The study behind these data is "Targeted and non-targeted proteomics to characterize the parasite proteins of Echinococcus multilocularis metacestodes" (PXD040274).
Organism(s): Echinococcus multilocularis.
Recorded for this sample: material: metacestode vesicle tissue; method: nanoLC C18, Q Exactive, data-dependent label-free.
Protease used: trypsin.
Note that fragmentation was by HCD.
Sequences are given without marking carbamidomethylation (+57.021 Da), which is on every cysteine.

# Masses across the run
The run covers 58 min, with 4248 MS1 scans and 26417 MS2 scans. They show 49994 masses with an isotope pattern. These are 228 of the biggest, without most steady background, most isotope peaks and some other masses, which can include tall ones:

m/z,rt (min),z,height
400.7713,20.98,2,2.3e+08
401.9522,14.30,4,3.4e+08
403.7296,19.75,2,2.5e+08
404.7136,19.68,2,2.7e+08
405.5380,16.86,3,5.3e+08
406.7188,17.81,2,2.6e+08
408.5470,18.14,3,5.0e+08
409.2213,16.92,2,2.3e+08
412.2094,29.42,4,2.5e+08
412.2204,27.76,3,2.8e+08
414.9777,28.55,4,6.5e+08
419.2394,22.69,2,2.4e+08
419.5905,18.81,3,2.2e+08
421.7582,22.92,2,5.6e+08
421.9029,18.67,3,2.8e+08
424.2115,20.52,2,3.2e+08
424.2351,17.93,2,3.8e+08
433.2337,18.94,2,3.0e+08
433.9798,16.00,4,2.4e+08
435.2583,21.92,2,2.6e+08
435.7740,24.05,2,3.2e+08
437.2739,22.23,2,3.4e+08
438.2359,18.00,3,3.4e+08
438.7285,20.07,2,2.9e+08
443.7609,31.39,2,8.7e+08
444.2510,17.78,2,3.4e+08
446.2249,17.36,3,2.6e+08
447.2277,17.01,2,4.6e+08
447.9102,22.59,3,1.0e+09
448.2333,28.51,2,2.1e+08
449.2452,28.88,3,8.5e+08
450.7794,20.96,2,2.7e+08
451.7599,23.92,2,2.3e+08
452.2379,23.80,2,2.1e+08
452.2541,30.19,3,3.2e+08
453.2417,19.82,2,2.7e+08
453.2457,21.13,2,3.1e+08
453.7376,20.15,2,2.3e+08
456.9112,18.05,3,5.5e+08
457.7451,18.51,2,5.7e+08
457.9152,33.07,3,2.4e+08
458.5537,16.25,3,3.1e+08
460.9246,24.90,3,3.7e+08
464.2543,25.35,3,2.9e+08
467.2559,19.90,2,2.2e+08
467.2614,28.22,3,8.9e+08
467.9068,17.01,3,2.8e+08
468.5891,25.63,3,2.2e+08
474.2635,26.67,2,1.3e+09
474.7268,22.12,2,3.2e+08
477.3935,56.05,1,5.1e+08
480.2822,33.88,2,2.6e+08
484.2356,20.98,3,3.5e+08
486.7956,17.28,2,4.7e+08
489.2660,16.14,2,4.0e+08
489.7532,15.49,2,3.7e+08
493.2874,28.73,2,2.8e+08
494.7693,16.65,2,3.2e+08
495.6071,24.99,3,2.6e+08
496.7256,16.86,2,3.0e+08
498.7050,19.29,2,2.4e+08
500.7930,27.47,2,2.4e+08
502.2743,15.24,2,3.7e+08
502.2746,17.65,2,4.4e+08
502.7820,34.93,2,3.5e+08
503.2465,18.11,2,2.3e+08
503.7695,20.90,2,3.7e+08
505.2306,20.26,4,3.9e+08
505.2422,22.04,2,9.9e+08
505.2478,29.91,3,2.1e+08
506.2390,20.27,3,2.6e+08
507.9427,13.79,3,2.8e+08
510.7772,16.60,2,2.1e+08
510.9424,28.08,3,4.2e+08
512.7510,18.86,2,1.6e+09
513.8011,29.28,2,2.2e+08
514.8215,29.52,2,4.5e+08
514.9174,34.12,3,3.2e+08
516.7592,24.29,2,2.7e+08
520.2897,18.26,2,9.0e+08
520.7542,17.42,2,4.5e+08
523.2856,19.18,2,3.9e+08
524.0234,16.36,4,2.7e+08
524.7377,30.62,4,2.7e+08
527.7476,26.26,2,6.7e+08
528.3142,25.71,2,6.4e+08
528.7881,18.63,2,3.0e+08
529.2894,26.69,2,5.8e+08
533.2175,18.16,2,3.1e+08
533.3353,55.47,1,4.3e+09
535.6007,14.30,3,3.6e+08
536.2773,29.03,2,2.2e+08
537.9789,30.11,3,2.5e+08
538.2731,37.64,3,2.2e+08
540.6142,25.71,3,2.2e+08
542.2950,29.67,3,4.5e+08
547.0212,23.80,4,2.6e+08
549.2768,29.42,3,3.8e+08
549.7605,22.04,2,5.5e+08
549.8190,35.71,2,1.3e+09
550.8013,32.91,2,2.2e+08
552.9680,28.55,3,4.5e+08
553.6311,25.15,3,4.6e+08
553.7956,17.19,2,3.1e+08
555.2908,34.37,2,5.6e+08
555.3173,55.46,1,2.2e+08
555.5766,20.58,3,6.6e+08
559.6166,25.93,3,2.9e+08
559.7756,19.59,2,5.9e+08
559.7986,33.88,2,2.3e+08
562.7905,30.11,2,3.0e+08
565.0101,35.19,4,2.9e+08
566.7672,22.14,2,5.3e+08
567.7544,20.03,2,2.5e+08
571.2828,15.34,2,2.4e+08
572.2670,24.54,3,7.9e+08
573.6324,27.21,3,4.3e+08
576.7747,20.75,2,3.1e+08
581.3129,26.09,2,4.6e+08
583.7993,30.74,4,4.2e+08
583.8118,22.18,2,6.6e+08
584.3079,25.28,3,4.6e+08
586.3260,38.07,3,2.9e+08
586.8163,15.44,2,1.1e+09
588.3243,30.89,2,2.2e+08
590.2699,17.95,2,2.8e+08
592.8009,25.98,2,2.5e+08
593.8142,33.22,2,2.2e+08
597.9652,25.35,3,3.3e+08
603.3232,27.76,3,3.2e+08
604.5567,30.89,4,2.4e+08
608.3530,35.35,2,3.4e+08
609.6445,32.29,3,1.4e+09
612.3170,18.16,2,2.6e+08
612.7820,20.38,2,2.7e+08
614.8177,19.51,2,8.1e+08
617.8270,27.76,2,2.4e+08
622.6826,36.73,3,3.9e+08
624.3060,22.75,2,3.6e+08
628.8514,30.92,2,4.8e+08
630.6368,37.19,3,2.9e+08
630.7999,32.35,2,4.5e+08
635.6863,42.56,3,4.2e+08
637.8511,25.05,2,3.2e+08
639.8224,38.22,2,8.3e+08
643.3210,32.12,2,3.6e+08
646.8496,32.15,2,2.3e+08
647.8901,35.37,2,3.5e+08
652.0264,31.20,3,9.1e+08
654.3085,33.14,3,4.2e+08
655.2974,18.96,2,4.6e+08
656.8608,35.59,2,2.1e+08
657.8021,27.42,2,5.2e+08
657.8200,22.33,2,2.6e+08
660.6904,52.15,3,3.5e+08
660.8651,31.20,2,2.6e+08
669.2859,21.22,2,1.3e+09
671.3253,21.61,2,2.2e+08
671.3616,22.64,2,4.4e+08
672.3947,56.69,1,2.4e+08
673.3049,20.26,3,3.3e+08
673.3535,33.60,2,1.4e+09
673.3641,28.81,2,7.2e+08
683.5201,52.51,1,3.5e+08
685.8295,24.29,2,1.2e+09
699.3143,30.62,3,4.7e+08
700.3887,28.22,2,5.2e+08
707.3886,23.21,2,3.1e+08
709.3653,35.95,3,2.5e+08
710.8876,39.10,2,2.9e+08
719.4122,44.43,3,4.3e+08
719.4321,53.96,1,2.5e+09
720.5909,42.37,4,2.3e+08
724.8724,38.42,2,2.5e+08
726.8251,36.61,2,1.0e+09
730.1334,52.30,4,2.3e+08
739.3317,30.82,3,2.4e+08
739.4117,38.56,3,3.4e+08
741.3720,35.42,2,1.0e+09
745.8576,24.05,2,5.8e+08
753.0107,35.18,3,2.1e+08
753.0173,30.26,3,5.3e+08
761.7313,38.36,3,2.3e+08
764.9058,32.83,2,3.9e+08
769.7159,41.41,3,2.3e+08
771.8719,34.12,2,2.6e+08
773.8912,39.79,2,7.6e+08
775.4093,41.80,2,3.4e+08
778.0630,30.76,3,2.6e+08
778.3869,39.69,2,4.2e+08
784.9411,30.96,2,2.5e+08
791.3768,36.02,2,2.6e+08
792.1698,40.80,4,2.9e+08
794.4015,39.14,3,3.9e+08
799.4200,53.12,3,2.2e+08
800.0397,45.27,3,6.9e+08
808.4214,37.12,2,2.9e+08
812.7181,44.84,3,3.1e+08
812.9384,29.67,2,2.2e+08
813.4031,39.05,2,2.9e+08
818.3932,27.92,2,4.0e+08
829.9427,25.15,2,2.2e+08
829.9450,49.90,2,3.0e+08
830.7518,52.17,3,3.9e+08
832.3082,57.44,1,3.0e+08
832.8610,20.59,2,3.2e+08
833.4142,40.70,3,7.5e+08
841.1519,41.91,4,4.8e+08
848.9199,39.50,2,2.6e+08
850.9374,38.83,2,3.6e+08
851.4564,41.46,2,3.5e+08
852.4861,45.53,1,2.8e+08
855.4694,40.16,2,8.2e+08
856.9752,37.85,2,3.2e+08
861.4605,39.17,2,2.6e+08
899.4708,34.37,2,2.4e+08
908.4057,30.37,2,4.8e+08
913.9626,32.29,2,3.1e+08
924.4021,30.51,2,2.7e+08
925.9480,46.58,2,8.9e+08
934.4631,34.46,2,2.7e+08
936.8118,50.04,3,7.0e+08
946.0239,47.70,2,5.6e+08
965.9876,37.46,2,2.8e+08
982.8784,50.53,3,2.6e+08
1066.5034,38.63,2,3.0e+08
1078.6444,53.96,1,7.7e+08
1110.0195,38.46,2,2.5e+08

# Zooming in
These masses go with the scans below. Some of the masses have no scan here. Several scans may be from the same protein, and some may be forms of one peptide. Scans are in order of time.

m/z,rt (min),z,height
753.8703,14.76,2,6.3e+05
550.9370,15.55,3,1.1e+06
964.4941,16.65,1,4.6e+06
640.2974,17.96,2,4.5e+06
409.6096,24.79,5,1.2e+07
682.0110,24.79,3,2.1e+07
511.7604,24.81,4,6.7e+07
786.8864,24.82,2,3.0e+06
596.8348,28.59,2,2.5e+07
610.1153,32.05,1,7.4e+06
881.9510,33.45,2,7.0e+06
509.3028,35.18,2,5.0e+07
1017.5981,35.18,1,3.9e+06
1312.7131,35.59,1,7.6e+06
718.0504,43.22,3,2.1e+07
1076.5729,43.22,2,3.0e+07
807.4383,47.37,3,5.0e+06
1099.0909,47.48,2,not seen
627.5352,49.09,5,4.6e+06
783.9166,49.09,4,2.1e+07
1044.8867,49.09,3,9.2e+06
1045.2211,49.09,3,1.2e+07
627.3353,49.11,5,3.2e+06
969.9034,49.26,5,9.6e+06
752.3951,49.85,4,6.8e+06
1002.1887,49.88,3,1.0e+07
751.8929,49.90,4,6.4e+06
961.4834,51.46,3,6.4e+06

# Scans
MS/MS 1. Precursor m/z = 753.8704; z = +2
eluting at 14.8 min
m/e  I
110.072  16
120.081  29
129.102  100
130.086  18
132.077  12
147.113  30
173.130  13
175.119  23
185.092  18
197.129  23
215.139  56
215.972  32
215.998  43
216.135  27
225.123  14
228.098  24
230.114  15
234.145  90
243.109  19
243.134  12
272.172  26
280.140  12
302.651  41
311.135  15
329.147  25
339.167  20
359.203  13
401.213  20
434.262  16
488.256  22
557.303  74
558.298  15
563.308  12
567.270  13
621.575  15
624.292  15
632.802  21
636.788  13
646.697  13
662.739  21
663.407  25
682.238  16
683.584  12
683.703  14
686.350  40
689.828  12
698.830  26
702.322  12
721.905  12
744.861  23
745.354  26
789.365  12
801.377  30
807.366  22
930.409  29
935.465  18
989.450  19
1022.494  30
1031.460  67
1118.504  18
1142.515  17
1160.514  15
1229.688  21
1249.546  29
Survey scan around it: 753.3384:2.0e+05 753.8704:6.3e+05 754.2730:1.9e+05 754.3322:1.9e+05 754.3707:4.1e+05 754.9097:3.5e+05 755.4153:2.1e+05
Ion assignments: {"147.113": "y1", "234.145": "y2", "434.262": "y4", "563.308": "y5", "807.366": "y7", "935.465": "y8", "1022.494": "y9", "632.802": "y11(2+)", "243.134": "b2", "1160.514": "b10", "129.102": "y1-H2O", "130.086": "y1-NH3", "216.135": "y2-H2O", "789.365": "y7-H2O", "567.270": "y10-NH3(2+)", "624.292": "y11-NH3(2+)", "225.123": "b2-H2O", "339.167": "b3-H2O", "1142.515": "b10-H2O", "215.139": "a2", "744.861": "precursor-H2O(2+)", "745.354": "precursor-NH3(2+)"}
Leading candidate: EINQSKEDESISK
Estimated probability: 0.99
From: Nascent polypeptide associated complex subunit (EmuJ_001007300, A0A068YCS1)
Further peaks fit a co-eluting peptide: GSTTQTEDEPTSPR/2 at m/z 753.34, with y1 175.119, y2 272.172, y3 359.203, y5 557.303, y6 686.350, y7 801.377, y9 1031.460

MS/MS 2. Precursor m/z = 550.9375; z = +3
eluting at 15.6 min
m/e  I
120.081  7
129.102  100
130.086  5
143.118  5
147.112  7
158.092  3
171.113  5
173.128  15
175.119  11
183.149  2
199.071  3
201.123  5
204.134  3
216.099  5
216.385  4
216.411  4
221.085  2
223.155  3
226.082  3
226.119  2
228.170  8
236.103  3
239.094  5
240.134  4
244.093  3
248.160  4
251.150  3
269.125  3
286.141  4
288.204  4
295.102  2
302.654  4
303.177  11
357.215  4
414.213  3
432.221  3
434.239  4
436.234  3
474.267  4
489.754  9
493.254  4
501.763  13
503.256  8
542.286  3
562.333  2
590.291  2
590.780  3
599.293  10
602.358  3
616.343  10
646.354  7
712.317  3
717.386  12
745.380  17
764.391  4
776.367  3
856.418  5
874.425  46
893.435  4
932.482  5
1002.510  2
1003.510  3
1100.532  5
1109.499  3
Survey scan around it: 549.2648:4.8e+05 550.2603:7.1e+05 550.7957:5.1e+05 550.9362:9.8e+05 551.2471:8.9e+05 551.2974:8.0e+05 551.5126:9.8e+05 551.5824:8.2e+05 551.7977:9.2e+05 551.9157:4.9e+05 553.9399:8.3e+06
Ion assignments: {"147.112": "y1", "248.160": "y2", "434.239": "y3", "562.333": "y4", "764.391": "y6", "893.435": "y7", "1109.499": "y9", "590.780": "y10(2+)", "712.317": "y12(2+)", "776.367": "y13(2+)", "228.170": "b2", "357.215": "b3", "542.286": "b5", "129.102": "y1-H2O", "130.086": "y1-NH3"}
Leading candidate: VKENASEESDKWTK
Estimated probability: 0.90
From: Cytoskeleton associated protein CAP Gly (EmuJ_000804800, A0A068Y7L4)
Further peaks fit a co-eluting peptide: VASQASVSTPR/2 at m/z 551.80, with b2 171.113, y1 175.119, y6 646.354, y7 717.386, y9 932.482, y10 1003.510

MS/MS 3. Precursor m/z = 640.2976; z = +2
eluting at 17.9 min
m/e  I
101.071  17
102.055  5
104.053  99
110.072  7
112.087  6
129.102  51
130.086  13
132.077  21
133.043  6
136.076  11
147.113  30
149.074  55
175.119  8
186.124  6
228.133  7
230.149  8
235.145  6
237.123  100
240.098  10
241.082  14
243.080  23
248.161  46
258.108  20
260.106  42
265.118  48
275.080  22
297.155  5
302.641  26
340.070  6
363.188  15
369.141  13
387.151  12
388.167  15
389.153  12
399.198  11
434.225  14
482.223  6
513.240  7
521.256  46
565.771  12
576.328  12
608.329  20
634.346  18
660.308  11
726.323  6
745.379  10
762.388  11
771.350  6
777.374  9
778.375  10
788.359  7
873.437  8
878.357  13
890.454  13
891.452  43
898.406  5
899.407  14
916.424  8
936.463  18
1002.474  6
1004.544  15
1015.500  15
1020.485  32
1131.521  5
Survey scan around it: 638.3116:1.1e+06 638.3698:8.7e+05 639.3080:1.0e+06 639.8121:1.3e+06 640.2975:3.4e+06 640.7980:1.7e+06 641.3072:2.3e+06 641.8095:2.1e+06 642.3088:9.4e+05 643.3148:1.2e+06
Ion assignments: {"147.113": "y1", "248.161": "y2", "363.188": "y3", "434.225": "y4", "521.256": "y5", "634.346": "y6", "891.452": "y8", "1020.485": "y9", "260.106": "b2", "389.153": "b3", "129.102": "y1-H2O", "130.086": "y1-NH3", "230.149": "y2-H2O", "745.379": "y7-NH3", "873.437": "y8-H2O", "1002.474": "y9-H2O", "1131.521": "y10-NH3", "565.771": "y10-H2O(2+)", "243.080": "b2-NH3", "240.098": "int. QE-H2O", "258.108": "int. QE", "369.141": "int. QEE-H2O", "387.151": "int. QEE", "101.071": "Imm-Q", "102.055": "Imm-E", "104.053": "Imm-M"}
Leading candidate: MQEEQLSADTK
Estimated probability: 0.99
From: Cytoskeleton associated protein CAP Gly (EmuJ_000804800, A0A068Y7L4)

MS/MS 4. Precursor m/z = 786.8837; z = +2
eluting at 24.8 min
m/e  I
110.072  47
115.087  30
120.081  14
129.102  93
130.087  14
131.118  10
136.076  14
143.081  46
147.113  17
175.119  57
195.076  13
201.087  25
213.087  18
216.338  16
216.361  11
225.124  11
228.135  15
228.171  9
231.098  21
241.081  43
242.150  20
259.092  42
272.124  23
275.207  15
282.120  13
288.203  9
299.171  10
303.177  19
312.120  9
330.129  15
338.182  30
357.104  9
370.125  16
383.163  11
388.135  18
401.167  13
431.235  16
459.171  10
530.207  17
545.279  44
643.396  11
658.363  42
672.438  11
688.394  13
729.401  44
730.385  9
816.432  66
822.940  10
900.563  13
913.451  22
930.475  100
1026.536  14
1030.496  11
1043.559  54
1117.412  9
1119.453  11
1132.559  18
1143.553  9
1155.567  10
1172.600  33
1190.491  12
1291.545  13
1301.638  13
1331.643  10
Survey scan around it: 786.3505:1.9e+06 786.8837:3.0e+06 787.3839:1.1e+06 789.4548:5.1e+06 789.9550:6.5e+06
Ion assignments: {"175.119": "y1", "303.177": "y2", "431.235": "y3", "545.279": "y4", "658.363": "y5", "729.401": "y6", "816.432": "y7", "930.475": "y8", "1043.559": "y9", "1172.600": "y10", "1301.638": "y11", "143.081": "b2", "272.124": "b3", "401.167": "b4", "530.207": "b5", "913.451": "y8-NH3", "1026.536": "y9-NH3", "1155.567": "y10-NH3", "115.087": "a2", "201.087": "int. AE", "228.135": "int. LN", "231.098": "int. EE-CO", "241.081": "int. EE-H2O", "259.092": "int. EE", "299.171": "int. ALN", "312.120": "int. AEE-H2O", "330.129": "int. AEE", "370.125": "int. EEE-H2O", "388.135": "int. EEE", "459.171": "int. AEEE"}
Leading candidate: AAEEELNSALNQQR
Estimated probability: 0.99
From: Cytoskeleton associated protein CAP Gly (EmuJ_000804800, A0A068Y7L4)

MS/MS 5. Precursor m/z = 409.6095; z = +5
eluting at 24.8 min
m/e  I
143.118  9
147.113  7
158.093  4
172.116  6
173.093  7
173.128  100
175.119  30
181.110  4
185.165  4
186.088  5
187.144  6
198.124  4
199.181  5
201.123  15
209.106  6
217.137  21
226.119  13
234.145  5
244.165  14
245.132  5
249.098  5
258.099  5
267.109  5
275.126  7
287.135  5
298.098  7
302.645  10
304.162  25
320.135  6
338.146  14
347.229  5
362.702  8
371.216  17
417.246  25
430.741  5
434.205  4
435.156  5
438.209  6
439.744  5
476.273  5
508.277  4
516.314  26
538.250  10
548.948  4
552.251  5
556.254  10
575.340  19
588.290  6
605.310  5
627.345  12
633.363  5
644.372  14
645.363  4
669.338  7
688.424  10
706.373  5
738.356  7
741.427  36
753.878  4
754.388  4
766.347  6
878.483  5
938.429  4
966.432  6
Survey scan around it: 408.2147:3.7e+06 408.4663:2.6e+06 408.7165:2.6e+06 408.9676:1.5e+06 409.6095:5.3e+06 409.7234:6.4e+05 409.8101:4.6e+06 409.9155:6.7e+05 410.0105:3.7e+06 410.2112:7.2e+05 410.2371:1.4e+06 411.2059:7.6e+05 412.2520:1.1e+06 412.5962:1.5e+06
Ion assignments: {"175.119": "y1", "304.162": "y2", "417.246": "y3", "516.314": "y4", "644.372": "y5", "741.427": "y6", "371.216": "y6(2+)", "878.483": "y7", "439.744": "y7(2+)", "508.277": "y8(2+)", "588.290": "y9(2+)", "753.878": "y12(2+)", "201.123": "b2", "158.093": "y1-NH3", "287.135": "y2-NH3", "627.345": "y5-NH3", "362.702": "y6-NH3(2+)", "430.741": "y7-H2O(2+)", "738.356": "b7-H2O", "173.128": "a2", "244.165": "a3", "198.124": "int. PQ-CO", "226.119": "int. PQ", "249.098": "int. EH-H2O", "267.109": "int. EH", "275.126": "int. HH", "298.098": "int. CH", "320.135": "int. AEH-H2O", "338.146": "int. AEH", "435.156": "int. CHH"}
Leading candidate: SLAEHAFLCHHPQVIER
Estimated probability: 0.99
From: long-chain-fatty-acid--CoA ligase (EmuJ_000376500, A0A068XW80)
Further peaks fit a co-eluting peptide: MLVELSK/2 at m/z 410.24, with y1 147.113, y2 234.145, b2 245.132, y3 347.229, y4 476.273, y5 575.340, y6 688.424

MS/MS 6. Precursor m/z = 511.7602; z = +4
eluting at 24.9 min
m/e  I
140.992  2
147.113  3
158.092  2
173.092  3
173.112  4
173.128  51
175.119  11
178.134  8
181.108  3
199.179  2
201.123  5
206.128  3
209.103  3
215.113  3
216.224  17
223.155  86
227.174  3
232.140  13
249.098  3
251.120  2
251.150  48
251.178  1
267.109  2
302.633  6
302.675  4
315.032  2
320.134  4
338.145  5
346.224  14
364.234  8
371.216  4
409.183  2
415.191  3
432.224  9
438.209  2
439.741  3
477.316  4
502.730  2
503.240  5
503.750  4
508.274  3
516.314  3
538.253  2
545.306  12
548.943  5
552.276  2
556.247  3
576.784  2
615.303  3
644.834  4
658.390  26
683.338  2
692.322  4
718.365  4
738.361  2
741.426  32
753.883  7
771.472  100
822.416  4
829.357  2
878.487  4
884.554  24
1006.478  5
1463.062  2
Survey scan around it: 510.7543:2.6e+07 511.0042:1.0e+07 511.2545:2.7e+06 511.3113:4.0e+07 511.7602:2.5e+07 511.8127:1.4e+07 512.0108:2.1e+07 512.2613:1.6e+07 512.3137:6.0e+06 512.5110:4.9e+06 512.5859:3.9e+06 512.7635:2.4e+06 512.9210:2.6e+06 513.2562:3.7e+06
The same neutral mass as scan 5, at another charge and at about the same time. Recurring here: that scan's y1, y4, y6, y6(2+), y7, y7(2+), y8(2+) and y12(2+).
Ion assignments: {"175.119": "y1", "516.314": "y4", "741.426": "y6", "371.216": "y6(2+)", "878.487": "y7", "439.741": "y7(2+)", "508.274": "y8(2+)", "644.834": "y10(2+)", "718.365": "y11(2+)", "753.883": "y12(2+)", "822.416": "y13(2+)", "615.303": "y15(3+)", "201.123": "b2", "538.253": "b5", "158.092": "y1-NH3", "738.361": "b7-H2O", "173.128": "a2", "320.134": "int. AEH-H2O", "338.145": "int. AEH", "409.183": "int. AEHA"}
Leading candidate: SLAEHAFLCHHPQVIER
Estimated probability: 0.99
From: long-chain-fatty-acid--CoA ligase (EmuJ_000376500, A0A068XW80)
Further peaks fit a co-eluting peptide: HIILLAEGR/2 at m/z 511.31, with y2 232.140, b2 251.150, b3 364.234, b4 477.316, y5 545.306, y6 658.390, y7 771.472, y8 884.554

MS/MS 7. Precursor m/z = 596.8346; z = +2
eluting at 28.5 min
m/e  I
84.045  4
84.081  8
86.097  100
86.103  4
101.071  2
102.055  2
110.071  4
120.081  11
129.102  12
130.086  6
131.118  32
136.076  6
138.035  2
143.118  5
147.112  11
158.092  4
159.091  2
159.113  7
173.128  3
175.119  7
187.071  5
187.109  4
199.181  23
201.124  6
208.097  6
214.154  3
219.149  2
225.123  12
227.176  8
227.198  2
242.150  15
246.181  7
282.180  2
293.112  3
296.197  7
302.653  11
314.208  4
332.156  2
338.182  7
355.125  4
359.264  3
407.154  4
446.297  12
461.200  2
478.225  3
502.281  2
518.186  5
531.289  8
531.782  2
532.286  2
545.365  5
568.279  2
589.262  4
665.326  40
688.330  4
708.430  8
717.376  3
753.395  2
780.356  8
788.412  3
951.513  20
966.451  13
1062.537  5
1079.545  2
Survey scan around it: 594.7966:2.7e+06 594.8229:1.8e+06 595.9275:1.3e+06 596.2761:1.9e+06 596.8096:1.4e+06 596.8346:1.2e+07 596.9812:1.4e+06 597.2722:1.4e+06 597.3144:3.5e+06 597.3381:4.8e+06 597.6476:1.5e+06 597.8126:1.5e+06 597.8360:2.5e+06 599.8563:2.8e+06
Ion assignments: {"147.112": "y1", "246.181": "y2", "359.264": "y3", "446.297": "y4", "545.365": "y5", "708.430": "y6", "951.513": "y9", "242.150": "b2", "129.102": "y1-H2O", "130.086": "y1-NH3", "1062.537": "y10-NH3", "531.289": "y10-H2O(2+)", "531.782": "y10-NH3(2+)", "225.123": "b2-NH3", "338.182": "b4-H2O", "214.154": "a2", "159.113": "int. VS-CO", "173.128": "int. SL-CO", "187.071": "int. GE", "187.109": "int. VS", "201.124": "int. SL", "293.112": "int. EY", "407.154": "int. GGEY", "84.045": "Imm-E-H2O", "84.081": "Imm-K-NH3", "86.097": "Imm-L/I", "101.071": "Imm-Q", "102.055": "Imm-E", "136.076": "Imm-Y", "532.286": "y10-NH3(2+) isotope"}
Leading candidate: LQGGEYVSLVK
Estimated probability: 0.99
From: long-chain-fatty-acid--CoA ligase (EmuJ_000376500, A0A068XW80)

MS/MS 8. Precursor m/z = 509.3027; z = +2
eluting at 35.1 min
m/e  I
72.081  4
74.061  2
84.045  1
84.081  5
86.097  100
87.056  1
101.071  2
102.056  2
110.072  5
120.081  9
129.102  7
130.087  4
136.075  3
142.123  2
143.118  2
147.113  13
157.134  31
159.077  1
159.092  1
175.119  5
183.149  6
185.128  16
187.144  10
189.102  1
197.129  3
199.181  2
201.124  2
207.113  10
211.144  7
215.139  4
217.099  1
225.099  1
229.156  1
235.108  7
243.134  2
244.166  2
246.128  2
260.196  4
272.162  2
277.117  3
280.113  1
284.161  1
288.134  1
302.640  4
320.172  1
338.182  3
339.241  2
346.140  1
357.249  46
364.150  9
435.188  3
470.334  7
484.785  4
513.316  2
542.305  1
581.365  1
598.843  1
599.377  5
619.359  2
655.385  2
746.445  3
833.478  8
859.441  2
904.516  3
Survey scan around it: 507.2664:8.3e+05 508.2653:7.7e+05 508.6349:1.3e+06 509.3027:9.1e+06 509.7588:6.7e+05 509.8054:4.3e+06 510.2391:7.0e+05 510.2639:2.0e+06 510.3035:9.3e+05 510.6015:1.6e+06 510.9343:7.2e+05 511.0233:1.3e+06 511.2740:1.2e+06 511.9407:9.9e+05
Ion assignments: {"147.113": "y1", "260.196": "y2", "357.249": "y3", "470.334": "y4", "599.377": "y5", "746.445": "y6", "833.478": "y7", "904.516": "y8", "185.128": "b2", "272.162": "b3", "129.102": "y1-H2O", "130.087": "y1-NH3", "339.241": "y3-H2O", "581.365": "y5-H2O", "157.134": "a2", "244.166": "a3", "159.077": "int. AS", "183.149": "int. IP-CO", "207.113": "int. SF-CO", "211.144": "int. IP", "215.139": "int. EI-CO", "217.099": "int. SF-H2O", "235.108": "int. SF", "243.134": "int. EI", "277.117": "int. FE", "346.140": "int. SFE-H2O", "364.150": "int. SFE", "435.188": "int. ASFE", "84.045": "Imm-E-H2O", "84.081": "Imm-K-NH3", "86.097": "Imm-L/I", "102.056": "Imm-E", "120.081": "Imm-F"}
Leading candidate: LASFEIPLK
Estimated probability: 0.99
From: long-chain-fatty-acid--CoA ligase (EmuJ_000376500, A0A068XW80)

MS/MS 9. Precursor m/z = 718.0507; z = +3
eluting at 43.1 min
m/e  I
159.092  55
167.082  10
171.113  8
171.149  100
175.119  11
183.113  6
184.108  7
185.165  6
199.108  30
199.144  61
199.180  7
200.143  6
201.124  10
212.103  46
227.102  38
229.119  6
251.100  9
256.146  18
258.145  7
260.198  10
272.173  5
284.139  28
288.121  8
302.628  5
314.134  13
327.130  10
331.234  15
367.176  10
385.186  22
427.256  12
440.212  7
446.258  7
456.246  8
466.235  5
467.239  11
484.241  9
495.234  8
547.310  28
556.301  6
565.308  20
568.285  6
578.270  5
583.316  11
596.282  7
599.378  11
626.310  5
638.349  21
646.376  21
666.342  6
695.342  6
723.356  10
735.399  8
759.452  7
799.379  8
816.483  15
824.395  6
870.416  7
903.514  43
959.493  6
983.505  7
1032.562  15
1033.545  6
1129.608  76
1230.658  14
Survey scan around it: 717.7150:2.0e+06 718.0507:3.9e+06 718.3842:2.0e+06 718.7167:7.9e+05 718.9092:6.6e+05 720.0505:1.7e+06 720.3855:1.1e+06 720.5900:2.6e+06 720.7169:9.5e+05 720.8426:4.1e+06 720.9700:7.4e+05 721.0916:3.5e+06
Ion assignments: {"260.198": "y2", "331.234": "y3", "446.258": "y4", "547.310": "y5", "646.376": "y6", "759.452": "y7", "816.483": "y8", "903.514": "y9", "1032.562": "y10", "1129.608": "y11", "565.308": "y11(2+)", "1230.658": "y12", "199.144": "b2", "427.256": "b4", "638.349": "b6", "735.399": "b7", "556.301": "y11-H2O(2+)", "171.149": "a2", "171.113": "int. GL", "183.113": "int. VT-H2O", "184.108": "int. PN-CO", "199.108": "int. TP", "201.124": "int. VT", "212.103": "int. PN", "227.102": "int. PE", "229.119": "int. LD", "256.146": "int. PW-CO", "258.145": "int. SGL", "284.139": "int. PW", "288.121": "int. TDA", "314.134": "int. PES", "327.130": "int. DPN", "367.176": "int. PWT-H2O", "385.186": "int. PWT", "440.212": "int. LDPN", "484.241": "int. PESGL", "495.234": "int. PNPW", "596.282": "int. PNPWT", "159.092": "Imm-W"}
Leading candidate: VVLDPNPWTPESGLVTDALK isolated at M+1
Estimated probability: 0.99
From: long-chain-fatty-acid--CoA ligase (EmuJ_000376500, A0A068XW80)

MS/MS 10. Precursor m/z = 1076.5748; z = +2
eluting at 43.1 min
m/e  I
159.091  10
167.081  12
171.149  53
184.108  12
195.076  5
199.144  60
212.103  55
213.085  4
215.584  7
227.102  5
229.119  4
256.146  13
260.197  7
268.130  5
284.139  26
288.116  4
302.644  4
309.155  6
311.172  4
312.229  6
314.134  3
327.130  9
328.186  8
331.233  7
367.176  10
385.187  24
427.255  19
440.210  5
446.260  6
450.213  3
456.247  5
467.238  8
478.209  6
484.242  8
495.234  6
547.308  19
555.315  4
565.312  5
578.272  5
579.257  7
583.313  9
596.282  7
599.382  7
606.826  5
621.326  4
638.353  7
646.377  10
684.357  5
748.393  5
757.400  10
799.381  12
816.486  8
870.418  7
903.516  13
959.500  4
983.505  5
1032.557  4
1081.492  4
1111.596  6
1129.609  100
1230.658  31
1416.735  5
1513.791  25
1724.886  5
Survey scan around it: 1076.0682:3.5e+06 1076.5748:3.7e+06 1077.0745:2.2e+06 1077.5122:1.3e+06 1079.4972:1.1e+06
Ion assignments: {"260.197": "y2", "331.233": "y3", "446.260": "y4", "547.308": "y5", "646.377": "y6", "816.486": "y8", "903.516": "y9", "1032.557": "y10", "1129.609": "y11", "565.312": "y11(2+)", "1230.658": "y12", "1416.735": "y13", "1513.791": "y14", "757.400": "y14(2+)", "1724.886": "y16", "199.144": "b2", "312.229": "b3", "427.255": "b4", "638.353": "b6", "1111.596": "y11-H2O", "606.826": "y12-H2O(2+)", "748.393": "y14-H2O(2+)", "621.326": "b6-NH3", "171.149": "a2", "184.108": "int. PN-CO", "212.103": "int. PN", "213.085": "int. DP", "227.102": "int. PE", "229.119": "int. LD", "256.146": "int. PW-CO", "284.139": "int. PW", "309.155": "int. PNP", "314.134": "int. PES", "327.130": "int. DPN", "328.186": "int. VLD", "367.176": "int. PWT-H2O", "385.187": "int. PWT", "484.242": "int. PESGL", "495.234": "int. PNPW", "583.313": "int. PESGLV", "596.282": "int. PNPWT", "159.091": "Imm-W"}
Leading candidate: VVLDPNPWTPESGLVTDALK isolated at M+1
Estimated probability: 0.99
From: long-chain-fatty-acid--CoA ligase (EmuJ_000376500, A0A068XW80)

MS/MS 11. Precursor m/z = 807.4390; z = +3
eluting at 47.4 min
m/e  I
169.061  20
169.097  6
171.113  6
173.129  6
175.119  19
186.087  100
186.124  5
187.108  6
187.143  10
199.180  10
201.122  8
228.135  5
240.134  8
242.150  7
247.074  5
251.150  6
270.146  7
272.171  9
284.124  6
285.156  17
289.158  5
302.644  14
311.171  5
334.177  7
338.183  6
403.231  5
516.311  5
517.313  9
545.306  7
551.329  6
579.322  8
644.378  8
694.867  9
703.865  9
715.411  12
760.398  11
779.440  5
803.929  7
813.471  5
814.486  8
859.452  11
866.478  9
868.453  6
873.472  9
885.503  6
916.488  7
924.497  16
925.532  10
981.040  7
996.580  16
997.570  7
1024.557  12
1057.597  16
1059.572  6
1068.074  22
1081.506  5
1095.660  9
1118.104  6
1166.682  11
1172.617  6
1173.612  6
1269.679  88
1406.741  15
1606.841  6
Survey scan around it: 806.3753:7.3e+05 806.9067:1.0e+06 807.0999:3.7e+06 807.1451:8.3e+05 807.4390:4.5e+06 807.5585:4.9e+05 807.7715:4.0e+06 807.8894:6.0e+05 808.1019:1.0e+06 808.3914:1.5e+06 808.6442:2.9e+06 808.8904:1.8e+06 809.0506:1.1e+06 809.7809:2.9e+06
Ion assignments: {"175.119": "y1", "517.313": "y4", "760.398": "y6", "873.472": "y7", "1057.597": "y9", "1172.617": "y10", "1269.679": "y11", "1406.741": "y12", "703.865": "y12(2+)", "1606.841": "y14", "803.929": "y14(2+)", "924.497": "y16(2+)", "981.040": "y17(2+)", "1024.557": "y18(2+)", "1068.074": "y19(2+)", "186.087": "b2", "285.156": "b3", "694.867": "y12-H2O(2+)", "859.452": "y15-NH3(2+)", "1059.572": "y19-NH3(2+)", "169.061": "b2-NH3", "169.097": "int. VS-H2O", "173.129": "int. SL-CO", "187.108": "int. VS", "201.122": "int. SL", "228.135": "int. LN", "242.150": "int. LQ", "251.150": "int. LH", "284.124": "int. PDA", "338.183": "int. SLH", "1173.612": "y10 isotope"}
Leading candidate: ANVSSLLQSLHPDALLNELQTR isolated at M+1
Estimated probability: 0.99
From: Cytoskeleton associated protein CAP Gly (EmuJ_000804800, A0A068Y7L4)

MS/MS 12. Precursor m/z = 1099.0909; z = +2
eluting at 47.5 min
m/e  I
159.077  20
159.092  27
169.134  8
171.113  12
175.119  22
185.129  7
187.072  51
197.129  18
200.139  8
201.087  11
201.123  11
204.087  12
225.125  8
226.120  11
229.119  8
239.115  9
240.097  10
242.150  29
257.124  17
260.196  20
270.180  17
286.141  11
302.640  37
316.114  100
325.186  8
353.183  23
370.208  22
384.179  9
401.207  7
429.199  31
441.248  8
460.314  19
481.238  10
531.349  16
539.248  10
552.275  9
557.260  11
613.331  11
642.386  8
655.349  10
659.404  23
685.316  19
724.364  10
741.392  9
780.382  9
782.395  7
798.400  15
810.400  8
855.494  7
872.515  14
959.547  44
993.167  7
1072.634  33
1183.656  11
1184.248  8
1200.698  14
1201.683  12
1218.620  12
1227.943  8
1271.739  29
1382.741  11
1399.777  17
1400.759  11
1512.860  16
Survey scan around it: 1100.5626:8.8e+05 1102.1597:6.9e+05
Ion assignments: {"260.196": "y2", "460.314": "y4", "531.349": "y5", "659.404": "y6", "872.515": "y8", "959.547": "y9", "1072.634": "y10", "1200.698": "y11", "1271.739": "y12", "1399.777": "y13", "1512.860": "y14", "187.072": "b2", "316.114": "b3", "429.199": "b4", "557.260": "b5", "685.316": "b6", "798.400": "b7", "642.386": "y6-NH3", "855.494": "y8-NH3", "1183.656": "y11-NH3", "1382.741": "y13-NH3", "539.248": "b5-H2O", "780.382": "b7-H2O", "159.077": "a2", "201.087": "int. AE", "201.123": "int. LS", "242.150": "int. IQ", "257.124": "int. QQ", "370.208": "int. IQQ", "441.248": "int. QLQA"}
Leading candidate: DAEIQQLQAQLSNVQASLLK
Estimated probability: 0.99
From: Cytoskeleton associated protein CAP Gly (EmuJ_000804800, A0A068Y7L4)

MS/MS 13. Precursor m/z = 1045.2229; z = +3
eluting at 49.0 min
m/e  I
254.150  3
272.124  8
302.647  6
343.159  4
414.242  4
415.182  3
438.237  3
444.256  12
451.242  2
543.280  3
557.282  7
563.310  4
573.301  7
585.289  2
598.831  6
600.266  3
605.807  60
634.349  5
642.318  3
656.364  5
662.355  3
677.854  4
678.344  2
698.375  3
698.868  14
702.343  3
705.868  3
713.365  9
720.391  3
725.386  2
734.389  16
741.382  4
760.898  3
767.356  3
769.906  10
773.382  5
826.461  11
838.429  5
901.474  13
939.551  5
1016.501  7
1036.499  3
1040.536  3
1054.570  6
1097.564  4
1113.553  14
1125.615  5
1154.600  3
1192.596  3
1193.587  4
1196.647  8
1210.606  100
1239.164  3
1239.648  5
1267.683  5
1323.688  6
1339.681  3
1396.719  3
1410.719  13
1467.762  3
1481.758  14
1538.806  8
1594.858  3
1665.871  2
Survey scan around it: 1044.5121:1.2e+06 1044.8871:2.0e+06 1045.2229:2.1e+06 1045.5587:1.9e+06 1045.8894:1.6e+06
Ion assignments: {"444.256": "y4", "573.301": "y5", "702.343": "y6", "773.382": "y7", "901.474": "y8", "451.242": "y8(2+)", "1016.501": "y9", "1113.553": "y10", "557.282": "y10(2+)", "1210.606": "y11", "605.807": "y11(2+)", "1323.688": "y12", "662.355": "y12(2+)", "1410.719": "y13", "705.868": "y13(2+)", "1481.758": "y14", "741.382": "y14(2+)", "1594.858": "y15", "1665.871": "y16", "1097.564": "y22(2+)", "1239.164": "y25(2+)", "414.242": "b4", "543.280": "b5", "656.364": "b6", "826.461": "b8", "939.551": "b9", "1054.570": "b10", "1125.615": "b11", "563.310": "b11(2+)", "1196.647": "b12", "598.831": "b12(2+)", "1267.683": "b13", "634.349": "b13(2+)", "1396.719": "b14", "698.868": "b14(2+)", "1467.762": "b15", "734.389": "b15(2+)", "1538.806": "b16", "769.906": "b16(2+)", "343.159": "y6-NH3(2+)", "1192.596": "y11-H2O", "1193.587": "y11-NH3", "725.386": "b15-H2O(2+)", "760.898": "b16-H2O(2+)", "272.124": "int. AAE", "415.182": "int. LGDE", "438.237": "int. PPDK"}
Leading candidate: KLGDELGLLDAAAEAAIASLPPDKAEEPTAR isolated at M+1
Estimated probability: 0.99
From: long-chain-fatty-acid--CoA ligase (EmuJ_000376500, A0A068XW80)

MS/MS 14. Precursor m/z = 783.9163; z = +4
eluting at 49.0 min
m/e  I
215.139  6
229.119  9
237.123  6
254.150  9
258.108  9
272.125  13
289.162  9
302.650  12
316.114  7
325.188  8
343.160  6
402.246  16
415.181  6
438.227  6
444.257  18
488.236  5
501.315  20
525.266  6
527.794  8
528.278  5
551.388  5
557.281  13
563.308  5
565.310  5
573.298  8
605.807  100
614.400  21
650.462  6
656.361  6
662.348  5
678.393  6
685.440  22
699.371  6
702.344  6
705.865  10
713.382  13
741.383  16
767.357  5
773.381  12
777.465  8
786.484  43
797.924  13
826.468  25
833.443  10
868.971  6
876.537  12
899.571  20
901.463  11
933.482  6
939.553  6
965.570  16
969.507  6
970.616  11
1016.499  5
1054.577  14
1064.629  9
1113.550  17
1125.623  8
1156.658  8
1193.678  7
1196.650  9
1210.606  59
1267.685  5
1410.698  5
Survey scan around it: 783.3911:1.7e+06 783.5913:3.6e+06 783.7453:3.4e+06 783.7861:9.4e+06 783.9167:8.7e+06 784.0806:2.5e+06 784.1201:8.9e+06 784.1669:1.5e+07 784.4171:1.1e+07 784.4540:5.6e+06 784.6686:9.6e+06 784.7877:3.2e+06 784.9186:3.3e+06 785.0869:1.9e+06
Ion assignments: {"444.257": "y4", "573.298": "y5", "702.344": "y6", "773.381": "y7", "1016.499": "y9", "1113.550": "y10", "557.281": "y10(2+)", "1210.606": "y11", "605.807": "y11(2+)", "662.348": "y12(2+)", "705.865": "y13(2+)", "741.383": "y14(2+)", "797.924": "y15(2+)", "833.443": "y16(2+)", "933.482": "y18(2+)", "656.361": "b6", "713.382": "b7", "826.468": "b8", "939.553": "b9", "1054.577": "b10", "527.794": "b10(2+)", "1125.623": "b11", "563.308": "b11(2+)", "1196.650": "b12", "1267.685": "b13", "343.160": "y6-NH3(2+)", "525.266": "b5-H2O", "229.119": "int. LD", "258.108": "int. DAA", "272.125": "int. AAE", "415.181": "int. LGDE"}
Leading candidate: KLGDELGLLDAAAEAAIASLPPDKAEEPTAR
Estimated probability: 0.99
From: long-chain-fatty-acid--CoA ligase (EmuJ_000376500, A0A068XW80)
Further peaks fit a co-eluting peptide: KPLVIVAEDVEGEALTALVLNR/3 at m/z 783.78, with y2 289.162, y3 402.246, y4 501.315, b5 551.388, y5 614.400, b6 650.462, y7 786.484, y8 899.571, b9 965.570, b10 1064.629, b11 1193.678

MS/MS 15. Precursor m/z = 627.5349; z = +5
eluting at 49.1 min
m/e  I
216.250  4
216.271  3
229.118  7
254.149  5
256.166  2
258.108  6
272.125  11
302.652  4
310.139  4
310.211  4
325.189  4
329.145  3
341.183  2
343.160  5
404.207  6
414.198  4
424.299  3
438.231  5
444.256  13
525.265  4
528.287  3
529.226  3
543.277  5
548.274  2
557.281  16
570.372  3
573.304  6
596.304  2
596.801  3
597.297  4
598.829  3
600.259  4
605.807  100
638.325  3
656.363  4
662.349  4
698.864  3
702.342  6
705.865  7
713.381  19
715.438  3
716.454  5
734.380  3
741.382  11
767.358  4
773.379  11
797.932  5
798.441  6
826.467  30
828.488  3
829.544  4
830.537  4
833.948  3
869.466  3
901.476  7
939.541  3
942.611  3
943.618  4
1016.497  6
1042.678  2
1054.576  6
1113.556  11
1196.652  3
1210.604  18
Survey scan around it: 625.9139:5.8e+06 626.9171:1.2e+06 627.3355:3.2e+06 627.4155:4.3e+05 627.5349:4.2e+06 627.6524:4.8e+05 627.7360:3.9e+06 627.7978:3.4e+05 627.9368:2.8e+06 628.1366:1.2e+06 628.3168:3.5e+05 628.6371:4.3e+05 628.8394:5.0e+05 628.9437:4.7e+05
Ion assignments: {"444.256": "y4", "573.304": "y5", "702.342": "y6", "773.379": "y7", "901.476": "y8", "1016.497": "y9", "1113.556": "y10", "557.281": "y10(2+)", "1210.604": "y11", "605.807": "y11(2+)", "404.207": "y11(3+)", "662.349": "y12(2+)", "705.865": "y13(2+)", "741.382": "y14(2+)", "797.932": "y15(2+)", "543.277": "b5", "656.363": "b6", "713.381": "b7", "826.467": "b8", "939.541": "b9", "1054.576": "b10", "1196.652": "b12", "598.829": "b12(2+)", "698.864": "b14(2+)", "734.380": "b15(2+)", "343.160": "y6-NH3(2+)", "548.274": "y10-H2O(2+)", "596.801": "y11-H2O(2+)", "597.297": "y11-NH3(2+)", "525.265": "b5-H2O", "229.118": "int. LD", "256.166": "int. AAI", "258.108": "int. DAA", "272.125": "int. AAE", "310.139": "int. PPD", "329.145": "int. DAAA", "341.183": "int. PDK", "798.441": "y15(2+) isotope"}
Leading candidate: KLGDELGLLDAAAEAAIASLPPDKAEEPTAR isolated at M+1
Estimated probability: 0.99
From: long-chain-fatty-acid--CoA ligase (EmuJ_000376500, A0A068XW80)

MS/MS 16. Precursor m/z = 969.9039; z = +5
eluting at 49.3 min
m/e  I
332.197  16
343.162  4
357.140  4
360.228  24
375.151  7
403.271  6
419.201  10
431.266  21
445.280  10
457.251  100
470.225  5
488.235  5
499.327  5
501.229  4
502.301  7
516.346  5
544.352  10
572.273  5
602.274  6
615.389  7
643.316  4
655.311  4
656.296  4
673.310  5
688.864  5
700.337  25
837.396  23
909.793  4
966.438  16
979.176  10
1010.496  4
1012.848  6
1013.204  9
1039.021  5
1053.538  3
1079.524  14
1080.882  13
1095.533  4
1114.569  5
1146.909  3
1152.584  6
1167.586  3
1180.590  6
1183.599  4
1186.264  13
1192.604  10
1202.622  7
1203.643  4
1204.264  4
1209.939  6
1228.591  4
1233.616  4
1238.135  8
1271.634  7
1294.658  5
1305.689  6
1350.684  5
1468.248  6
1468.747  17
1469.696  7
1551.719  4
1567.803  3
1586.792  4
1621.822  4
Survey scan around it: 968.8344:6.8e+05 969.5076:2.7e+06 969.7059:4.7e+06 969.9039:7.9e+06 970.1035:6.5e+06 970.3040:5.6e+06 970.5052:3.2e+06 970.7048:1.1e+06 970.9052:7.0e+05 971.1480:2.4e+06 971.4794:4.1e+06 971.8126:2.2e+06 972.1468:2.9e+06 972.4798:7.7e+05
Ion assignments: none
Leading candidate: no confident match

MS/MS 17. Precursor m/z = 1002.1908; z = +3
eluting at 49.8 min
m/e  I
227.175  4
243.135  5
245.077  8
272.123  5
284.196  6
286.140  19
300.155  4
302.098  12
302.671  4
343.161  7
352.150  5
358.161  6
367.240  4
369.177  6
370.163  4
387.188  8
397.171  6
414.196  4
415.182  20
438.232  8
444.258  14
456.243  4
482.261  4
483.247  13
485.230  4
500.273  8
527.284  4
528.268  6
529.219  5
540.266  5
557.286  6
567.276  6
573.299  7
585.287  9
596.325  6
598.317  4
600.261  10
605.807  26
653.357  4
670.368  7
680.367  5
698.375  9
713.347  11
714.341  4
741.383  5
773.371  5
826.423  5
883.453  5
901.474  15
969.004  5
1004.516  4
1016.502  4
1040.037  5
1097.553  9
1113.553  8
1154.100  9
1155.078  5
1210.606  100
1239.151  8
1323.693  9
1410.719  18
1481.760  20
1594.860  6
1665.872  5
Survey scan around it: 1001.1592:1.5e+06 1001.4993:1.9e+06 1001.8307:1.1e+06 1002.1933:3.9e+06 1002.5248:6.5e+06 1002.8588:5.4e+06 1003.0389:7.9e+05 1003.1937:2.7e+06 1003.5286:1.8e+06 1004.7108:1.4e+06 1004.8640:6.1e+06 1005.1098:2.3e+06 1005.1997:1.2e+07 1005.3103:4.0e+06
Compared with scan 14, this peptide measures about 128.09 Da lighter. Shared peaks include scan 14's y5, y7, y9, y10, y10(2+), y11, y11(2+) and y14(2+). Shifted by that mass: that scan's b6 to 528.268 (b5 here), b7 to 585.287 (b6 here), b8 to 698.375 (b7 here).
Ion assignments: {"444.258": "y4", "573.299": "y5", "773.371": "y7", "387.188": "y7(2+)", "901.474": "y8", "1016.502": "y9", "1113.553": "y10", "557.286": "y10(2+)", "1210.606": "y11", "605.807": "y11(2+)", "1323.693": "y12", "1481.760": "y14", "741.383": "y14(2+)", "1665.872": "y16", "969.004": "y19(2+)", "1004.516": "y20(2+)", "1040.037": "y21(2+)", "1097.553": "y22(2+)", "1154.100": "y23(2+)", "1239.151": "y25(2+)", "286.140": "b3", "415.182": "b4", "528.268": "b5", "585.287": "b6", "698.375": "b7", "1410.719": "b15", "343.161": "y6-NH3(2+)", "883.453": "y8-H2O", "397.171": "b4-H2O", "567.276": "b6-H2O", "680.367": "b7-H2O", "500.273": "a5", "227.175": "int. LL", "243.135": "int. EL", "245.077": "int. DE", "272.123": "int. AAE", "284.196": "int. LGL", "300.155": "int. ELG", "302.098": "int. GDE", "358.161": "int. DEL", "438.232": "int. PPDK"}
Leading candidate: LGDELGLLDAAAEAAIASLPPDKAEEPTAR
Estimated probability: 0.99
From: long-chain-fatty-acid--CoA ligase (EmuJ_000376500, A0A068XW80)

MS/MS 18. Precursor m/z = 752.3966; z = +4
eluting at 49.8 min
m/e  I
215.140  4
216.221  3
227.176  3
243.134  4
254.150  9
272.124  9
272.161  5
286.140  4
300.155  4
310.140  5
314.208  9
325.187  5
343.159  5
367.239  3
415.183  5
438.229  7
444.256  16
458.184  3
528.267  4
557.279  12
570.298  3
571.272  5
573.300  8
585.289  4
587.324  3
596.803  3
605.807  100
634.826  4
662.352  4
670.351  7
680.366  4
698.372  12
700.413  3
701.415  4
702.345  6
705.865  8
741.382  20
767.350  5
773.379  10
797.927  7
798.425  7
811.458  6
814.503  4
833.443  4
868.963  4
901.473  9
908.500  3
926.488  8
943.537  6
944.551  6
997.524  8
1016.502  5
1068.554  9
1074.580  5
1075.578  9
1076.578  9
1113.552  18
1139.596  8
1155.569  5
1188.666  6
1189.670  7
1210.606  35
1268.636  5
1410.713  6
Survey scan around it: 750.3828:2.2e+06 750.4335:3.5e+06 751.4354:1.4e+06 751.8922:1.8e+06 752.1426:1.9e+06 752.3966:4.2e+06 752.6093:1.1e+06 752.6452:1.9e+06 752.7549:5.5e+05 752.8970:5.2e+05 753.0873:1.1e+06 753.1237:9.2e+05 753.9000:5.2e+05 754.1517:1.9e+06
Ion assignments: {"444.256": "y4", "573.300": "y5", "702.345": "y6", "773.379": "y7", "901.473": "y8", "1016.502": "y9", "1113.552": "y10", "557.279": "y10(2+)", "1210.606": "y11", "605.807": "y11(2+)", "662.352": "y12(2+)", "705.865": "y13(2+)", "741.382": "y14(2+)", "797.927": "y15(2+)", "833.443": "y16(2+)", "868.963": "y17(2+)", "286.140": "b3", "415.183": "b4", "528.267": "b5", "585.289": "b6", "698.372": "b7", "811.458": "b8", "926.488": "b9", "997.524": "b10", "1068.554": "b11", "1139.596": "b12", "1268.636": "b13", "1410.713": "b15", "343.159": "y6-NH3(2+)", "596.803": "y11-H2O(2+)", "680.366": "b7-H2O", "215.140": "int. EL-CO", "227.176": "int. LL", "243.134": "int. EL", "254.150": "int. IAS-H2O", "272.124": "int. AAE", "272.161": "int. IAS", "300.155": "int. ELG", "310.140": "int. PPD", "798.425": "y15(2+) isotope"}
Leading candidate: LGDELGLLDAAAEAAIASLPPDKAEEPTAR isolated at M+2
Estimated probability: 0.99
From: long-chain-fatty-acid--CoA ligase (EmuJ_000376500, A0A068XW80)

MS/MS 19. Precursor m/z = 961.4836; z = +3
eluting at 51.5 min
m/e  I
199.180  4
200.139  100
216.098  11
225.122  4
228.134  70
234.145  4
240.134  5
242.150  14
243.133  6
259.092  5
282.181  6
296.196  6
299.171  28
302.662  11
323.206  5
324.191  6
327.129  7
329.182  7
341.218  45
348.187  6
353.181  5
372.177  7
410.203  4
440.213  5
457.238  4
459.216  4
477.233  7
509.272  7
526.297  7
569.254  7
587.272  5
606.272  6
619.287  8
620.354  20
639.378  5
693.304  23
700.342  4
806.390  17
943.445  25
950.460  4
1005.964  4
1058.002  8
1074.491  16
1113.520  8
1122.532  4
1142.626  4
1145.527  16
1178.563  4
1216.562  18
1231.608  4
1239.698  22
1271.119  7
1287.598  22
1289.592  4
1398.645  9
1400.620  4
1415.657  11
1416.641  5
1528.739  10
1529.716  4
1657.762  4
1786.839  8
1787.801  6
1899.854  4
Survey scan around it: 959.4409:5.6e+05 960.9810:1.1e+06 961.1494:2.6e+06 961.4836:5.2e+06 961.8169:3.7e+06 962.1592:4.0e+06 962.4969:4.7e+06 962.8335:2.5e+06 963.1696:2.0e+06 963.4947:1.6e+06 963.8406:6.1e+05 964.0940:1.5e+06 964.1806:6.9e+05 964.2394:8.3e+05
Ion assignments: {"234.145": "y2", "348.187": "y3", "477.233": "y4", "606.272": "y5", "693.304": "y6", "806.390": "y7", "943.445": "y8", "1074.491": "y9", "1145.527": "y10", "1216.562": "y11", "1287.598": "y12", "1415.657": "y13", "1528.739": "y14", "1786.839": "y16", "950.460": "y17(2+)", "1058.002": "y19(2+)", "1178.563": "y21(2+)", "1271.119": "y23(2+)", "228.134": "b2", "341.218": "b3", "526.297": "b5", "639.378": "b6", "459.216": "y4-H2O", "1398.645": "y13-NH3", "1005.964": "y18-NH3(2+)", "1113.520": "y20-NH3(2+)", "323.206": "b3-H2O", "324.191": "b3-NH3", "509.272": "b5-NH3", "200.139": "a2", "216.098": "int. QS", "225.122": "int. IE-H2O", "242.150": "int. QL", "243.133": "int. IE", "259.092": "int. EE", "299.171": "int. IGQ", "329.182": "int. LQS", "372.177": "int. IEE", "457.238": "int. QLQS"}
Leading candidate: NLIGQLQSQIEELQAAAMHLSEENSK isolated at M+1
Estimated probability: 0.99
From: Cytoskeleton associated protein CAP Gly (EmuJ_000804800, A0A068Y7L4)

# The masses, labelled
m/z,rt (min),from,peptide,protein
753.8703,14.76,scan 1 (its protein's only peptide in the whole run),EINQSKEDESISK,Nascent polypeptide associated complex subunit (A0A068YCS1) (rests on one peptide)
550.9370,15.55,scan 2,VKENASEESDKWTK,Cytoskeleton associated protein CAP Gly (A0A068Y7L4)
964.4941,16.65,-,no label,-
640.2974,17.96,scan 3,MQEEQLSADTK,Cytoskeleton associated protein CAP Gly (A0A068Y7L4)
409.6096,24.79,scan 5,SLAEHAFLCHHPQVIER,long-chain-fatty-acid--CoA ligase (A0A068XW80)
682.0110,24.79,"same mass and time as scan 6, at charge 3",SLAEHAFLCHHPQVIER,long-chain-fatty-acid--CoA ligase (A0A068XW80)
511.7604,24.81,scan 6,SLAEHAFLCHHPQVIER,long-chain-fatty-acid--CoA ligase (A0A068XW80)
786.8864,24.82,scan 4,AAEEELNSALNQQR,Cytoskeleton associated protein CAP Gly (A0A068Y7L4)
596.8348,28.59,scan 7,LQGGEYVSLVK,long-chain-fatty-acid--CoA ligase (A0A068XW80)
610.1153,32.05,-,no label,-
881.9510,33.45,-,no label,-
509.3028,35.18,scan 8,LASFEIPLK,long-chain-fatty-acid--CoA ligase (A0A068XW80)
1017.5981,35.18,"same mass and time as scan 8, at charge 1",LASFEIPLK,long-chain-fatty-acid--CoA ligase (A0A068XW80)
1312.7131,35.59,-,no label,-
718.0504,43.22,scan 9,VVLDPNPWTPESGLVTDALK isolated at M+1,long-chain-fatty-acid--CoA ligase (A0A068XW80)
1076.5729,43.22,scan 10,VVLDPNPWTPESGLVTDALK isolated at M+1,long-chain-fatty-acid--CoA ligase (A0A068XW80)
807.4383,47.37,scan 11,ANVSSLLQSLHPDALLNELQTR isolated at M+1,Cytoskeleton associated protein CAP Gly (A0A068Y7L4)
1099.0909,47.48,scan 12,DAEIQQLQAQLSNVQASLLK,Cytoskeleton associated protein CAP Gly (A0A068Y7L4)
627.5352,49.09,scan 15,KLGDELGLLDAAAEAAIASLPPDKAEEPTAR isolated at M+1,long-chain-fatty-acid--CoA ligase (A0A068XW80)
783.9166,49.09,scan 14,KLGDELGLLDAAAEAAIASLPPDKAEEPTAR,long-chain-fatty-acid--CoA ligase (A0A068XW80)
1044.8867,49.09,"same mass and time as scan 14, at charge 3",KLGDELGLLDAAAEAAIASLPPDKAEEPTAR,long-chain-fatty-acid--CoA ligase (A0A068XW80)
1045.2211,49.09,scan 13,KLGDELGLLDAAAEAAIASLPPDKAEEPTAR isolated at M+1,long-chain-fatty-acid--CoA ligase (A0A068XW80)
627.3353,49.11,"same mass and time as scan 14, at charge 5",KLGDELGLLDAAAEAAIASLPPDKAEEPTAR,long-chain-fatty-acid--CoA ligase (A0A068XW80)
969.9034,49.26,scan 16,no label,-
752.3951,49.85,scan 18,LGDELGLLDAAAEAAIASLPPDKAEEPTAR isolated at M+2,long-chain-fatty-acid--CoA ligase (A0A068XW80)
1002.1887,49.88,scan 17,LGDELGLLDAAAEAAIASLPPDKAEEPTAR,long-chain-fatty-acid--CoA ligase (A0A068XW80)
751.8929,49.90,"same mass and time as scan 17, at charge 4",LGDELGLLDAAAEAAIASLPPDKAEEPTAR,long-chain-fatty-acid--CoA ligase (A0A068XW80)
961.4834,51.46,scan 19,NLIGQLQSQIEELQAAAMHLSEENSK isolated at M+1,Cytoskeleton associated protein CAP Gly (A0A068Y7L4)

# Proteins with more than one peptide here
- Scans 2, 3, 4, 11, 12 and 19: 6 peptides of Cytoskeleton associated protein CAP Gly (EmuJ_000804800, A0A068Y7L4). These scans cover residues 268-293, 397-407, 414-433, 457-470, 529-550 and 554-567 of its 624 residues.
- Scans 5, 6, 7, 8, 9, 10, 13, 14, 15, 17 and 18: 6 peptides of long-chain-fatty-acid--CoA ligase (EmuJ_000376500, A0A068XW80). These scans cover residues 640-650, 688-735 and 749-777 of its 797 residues.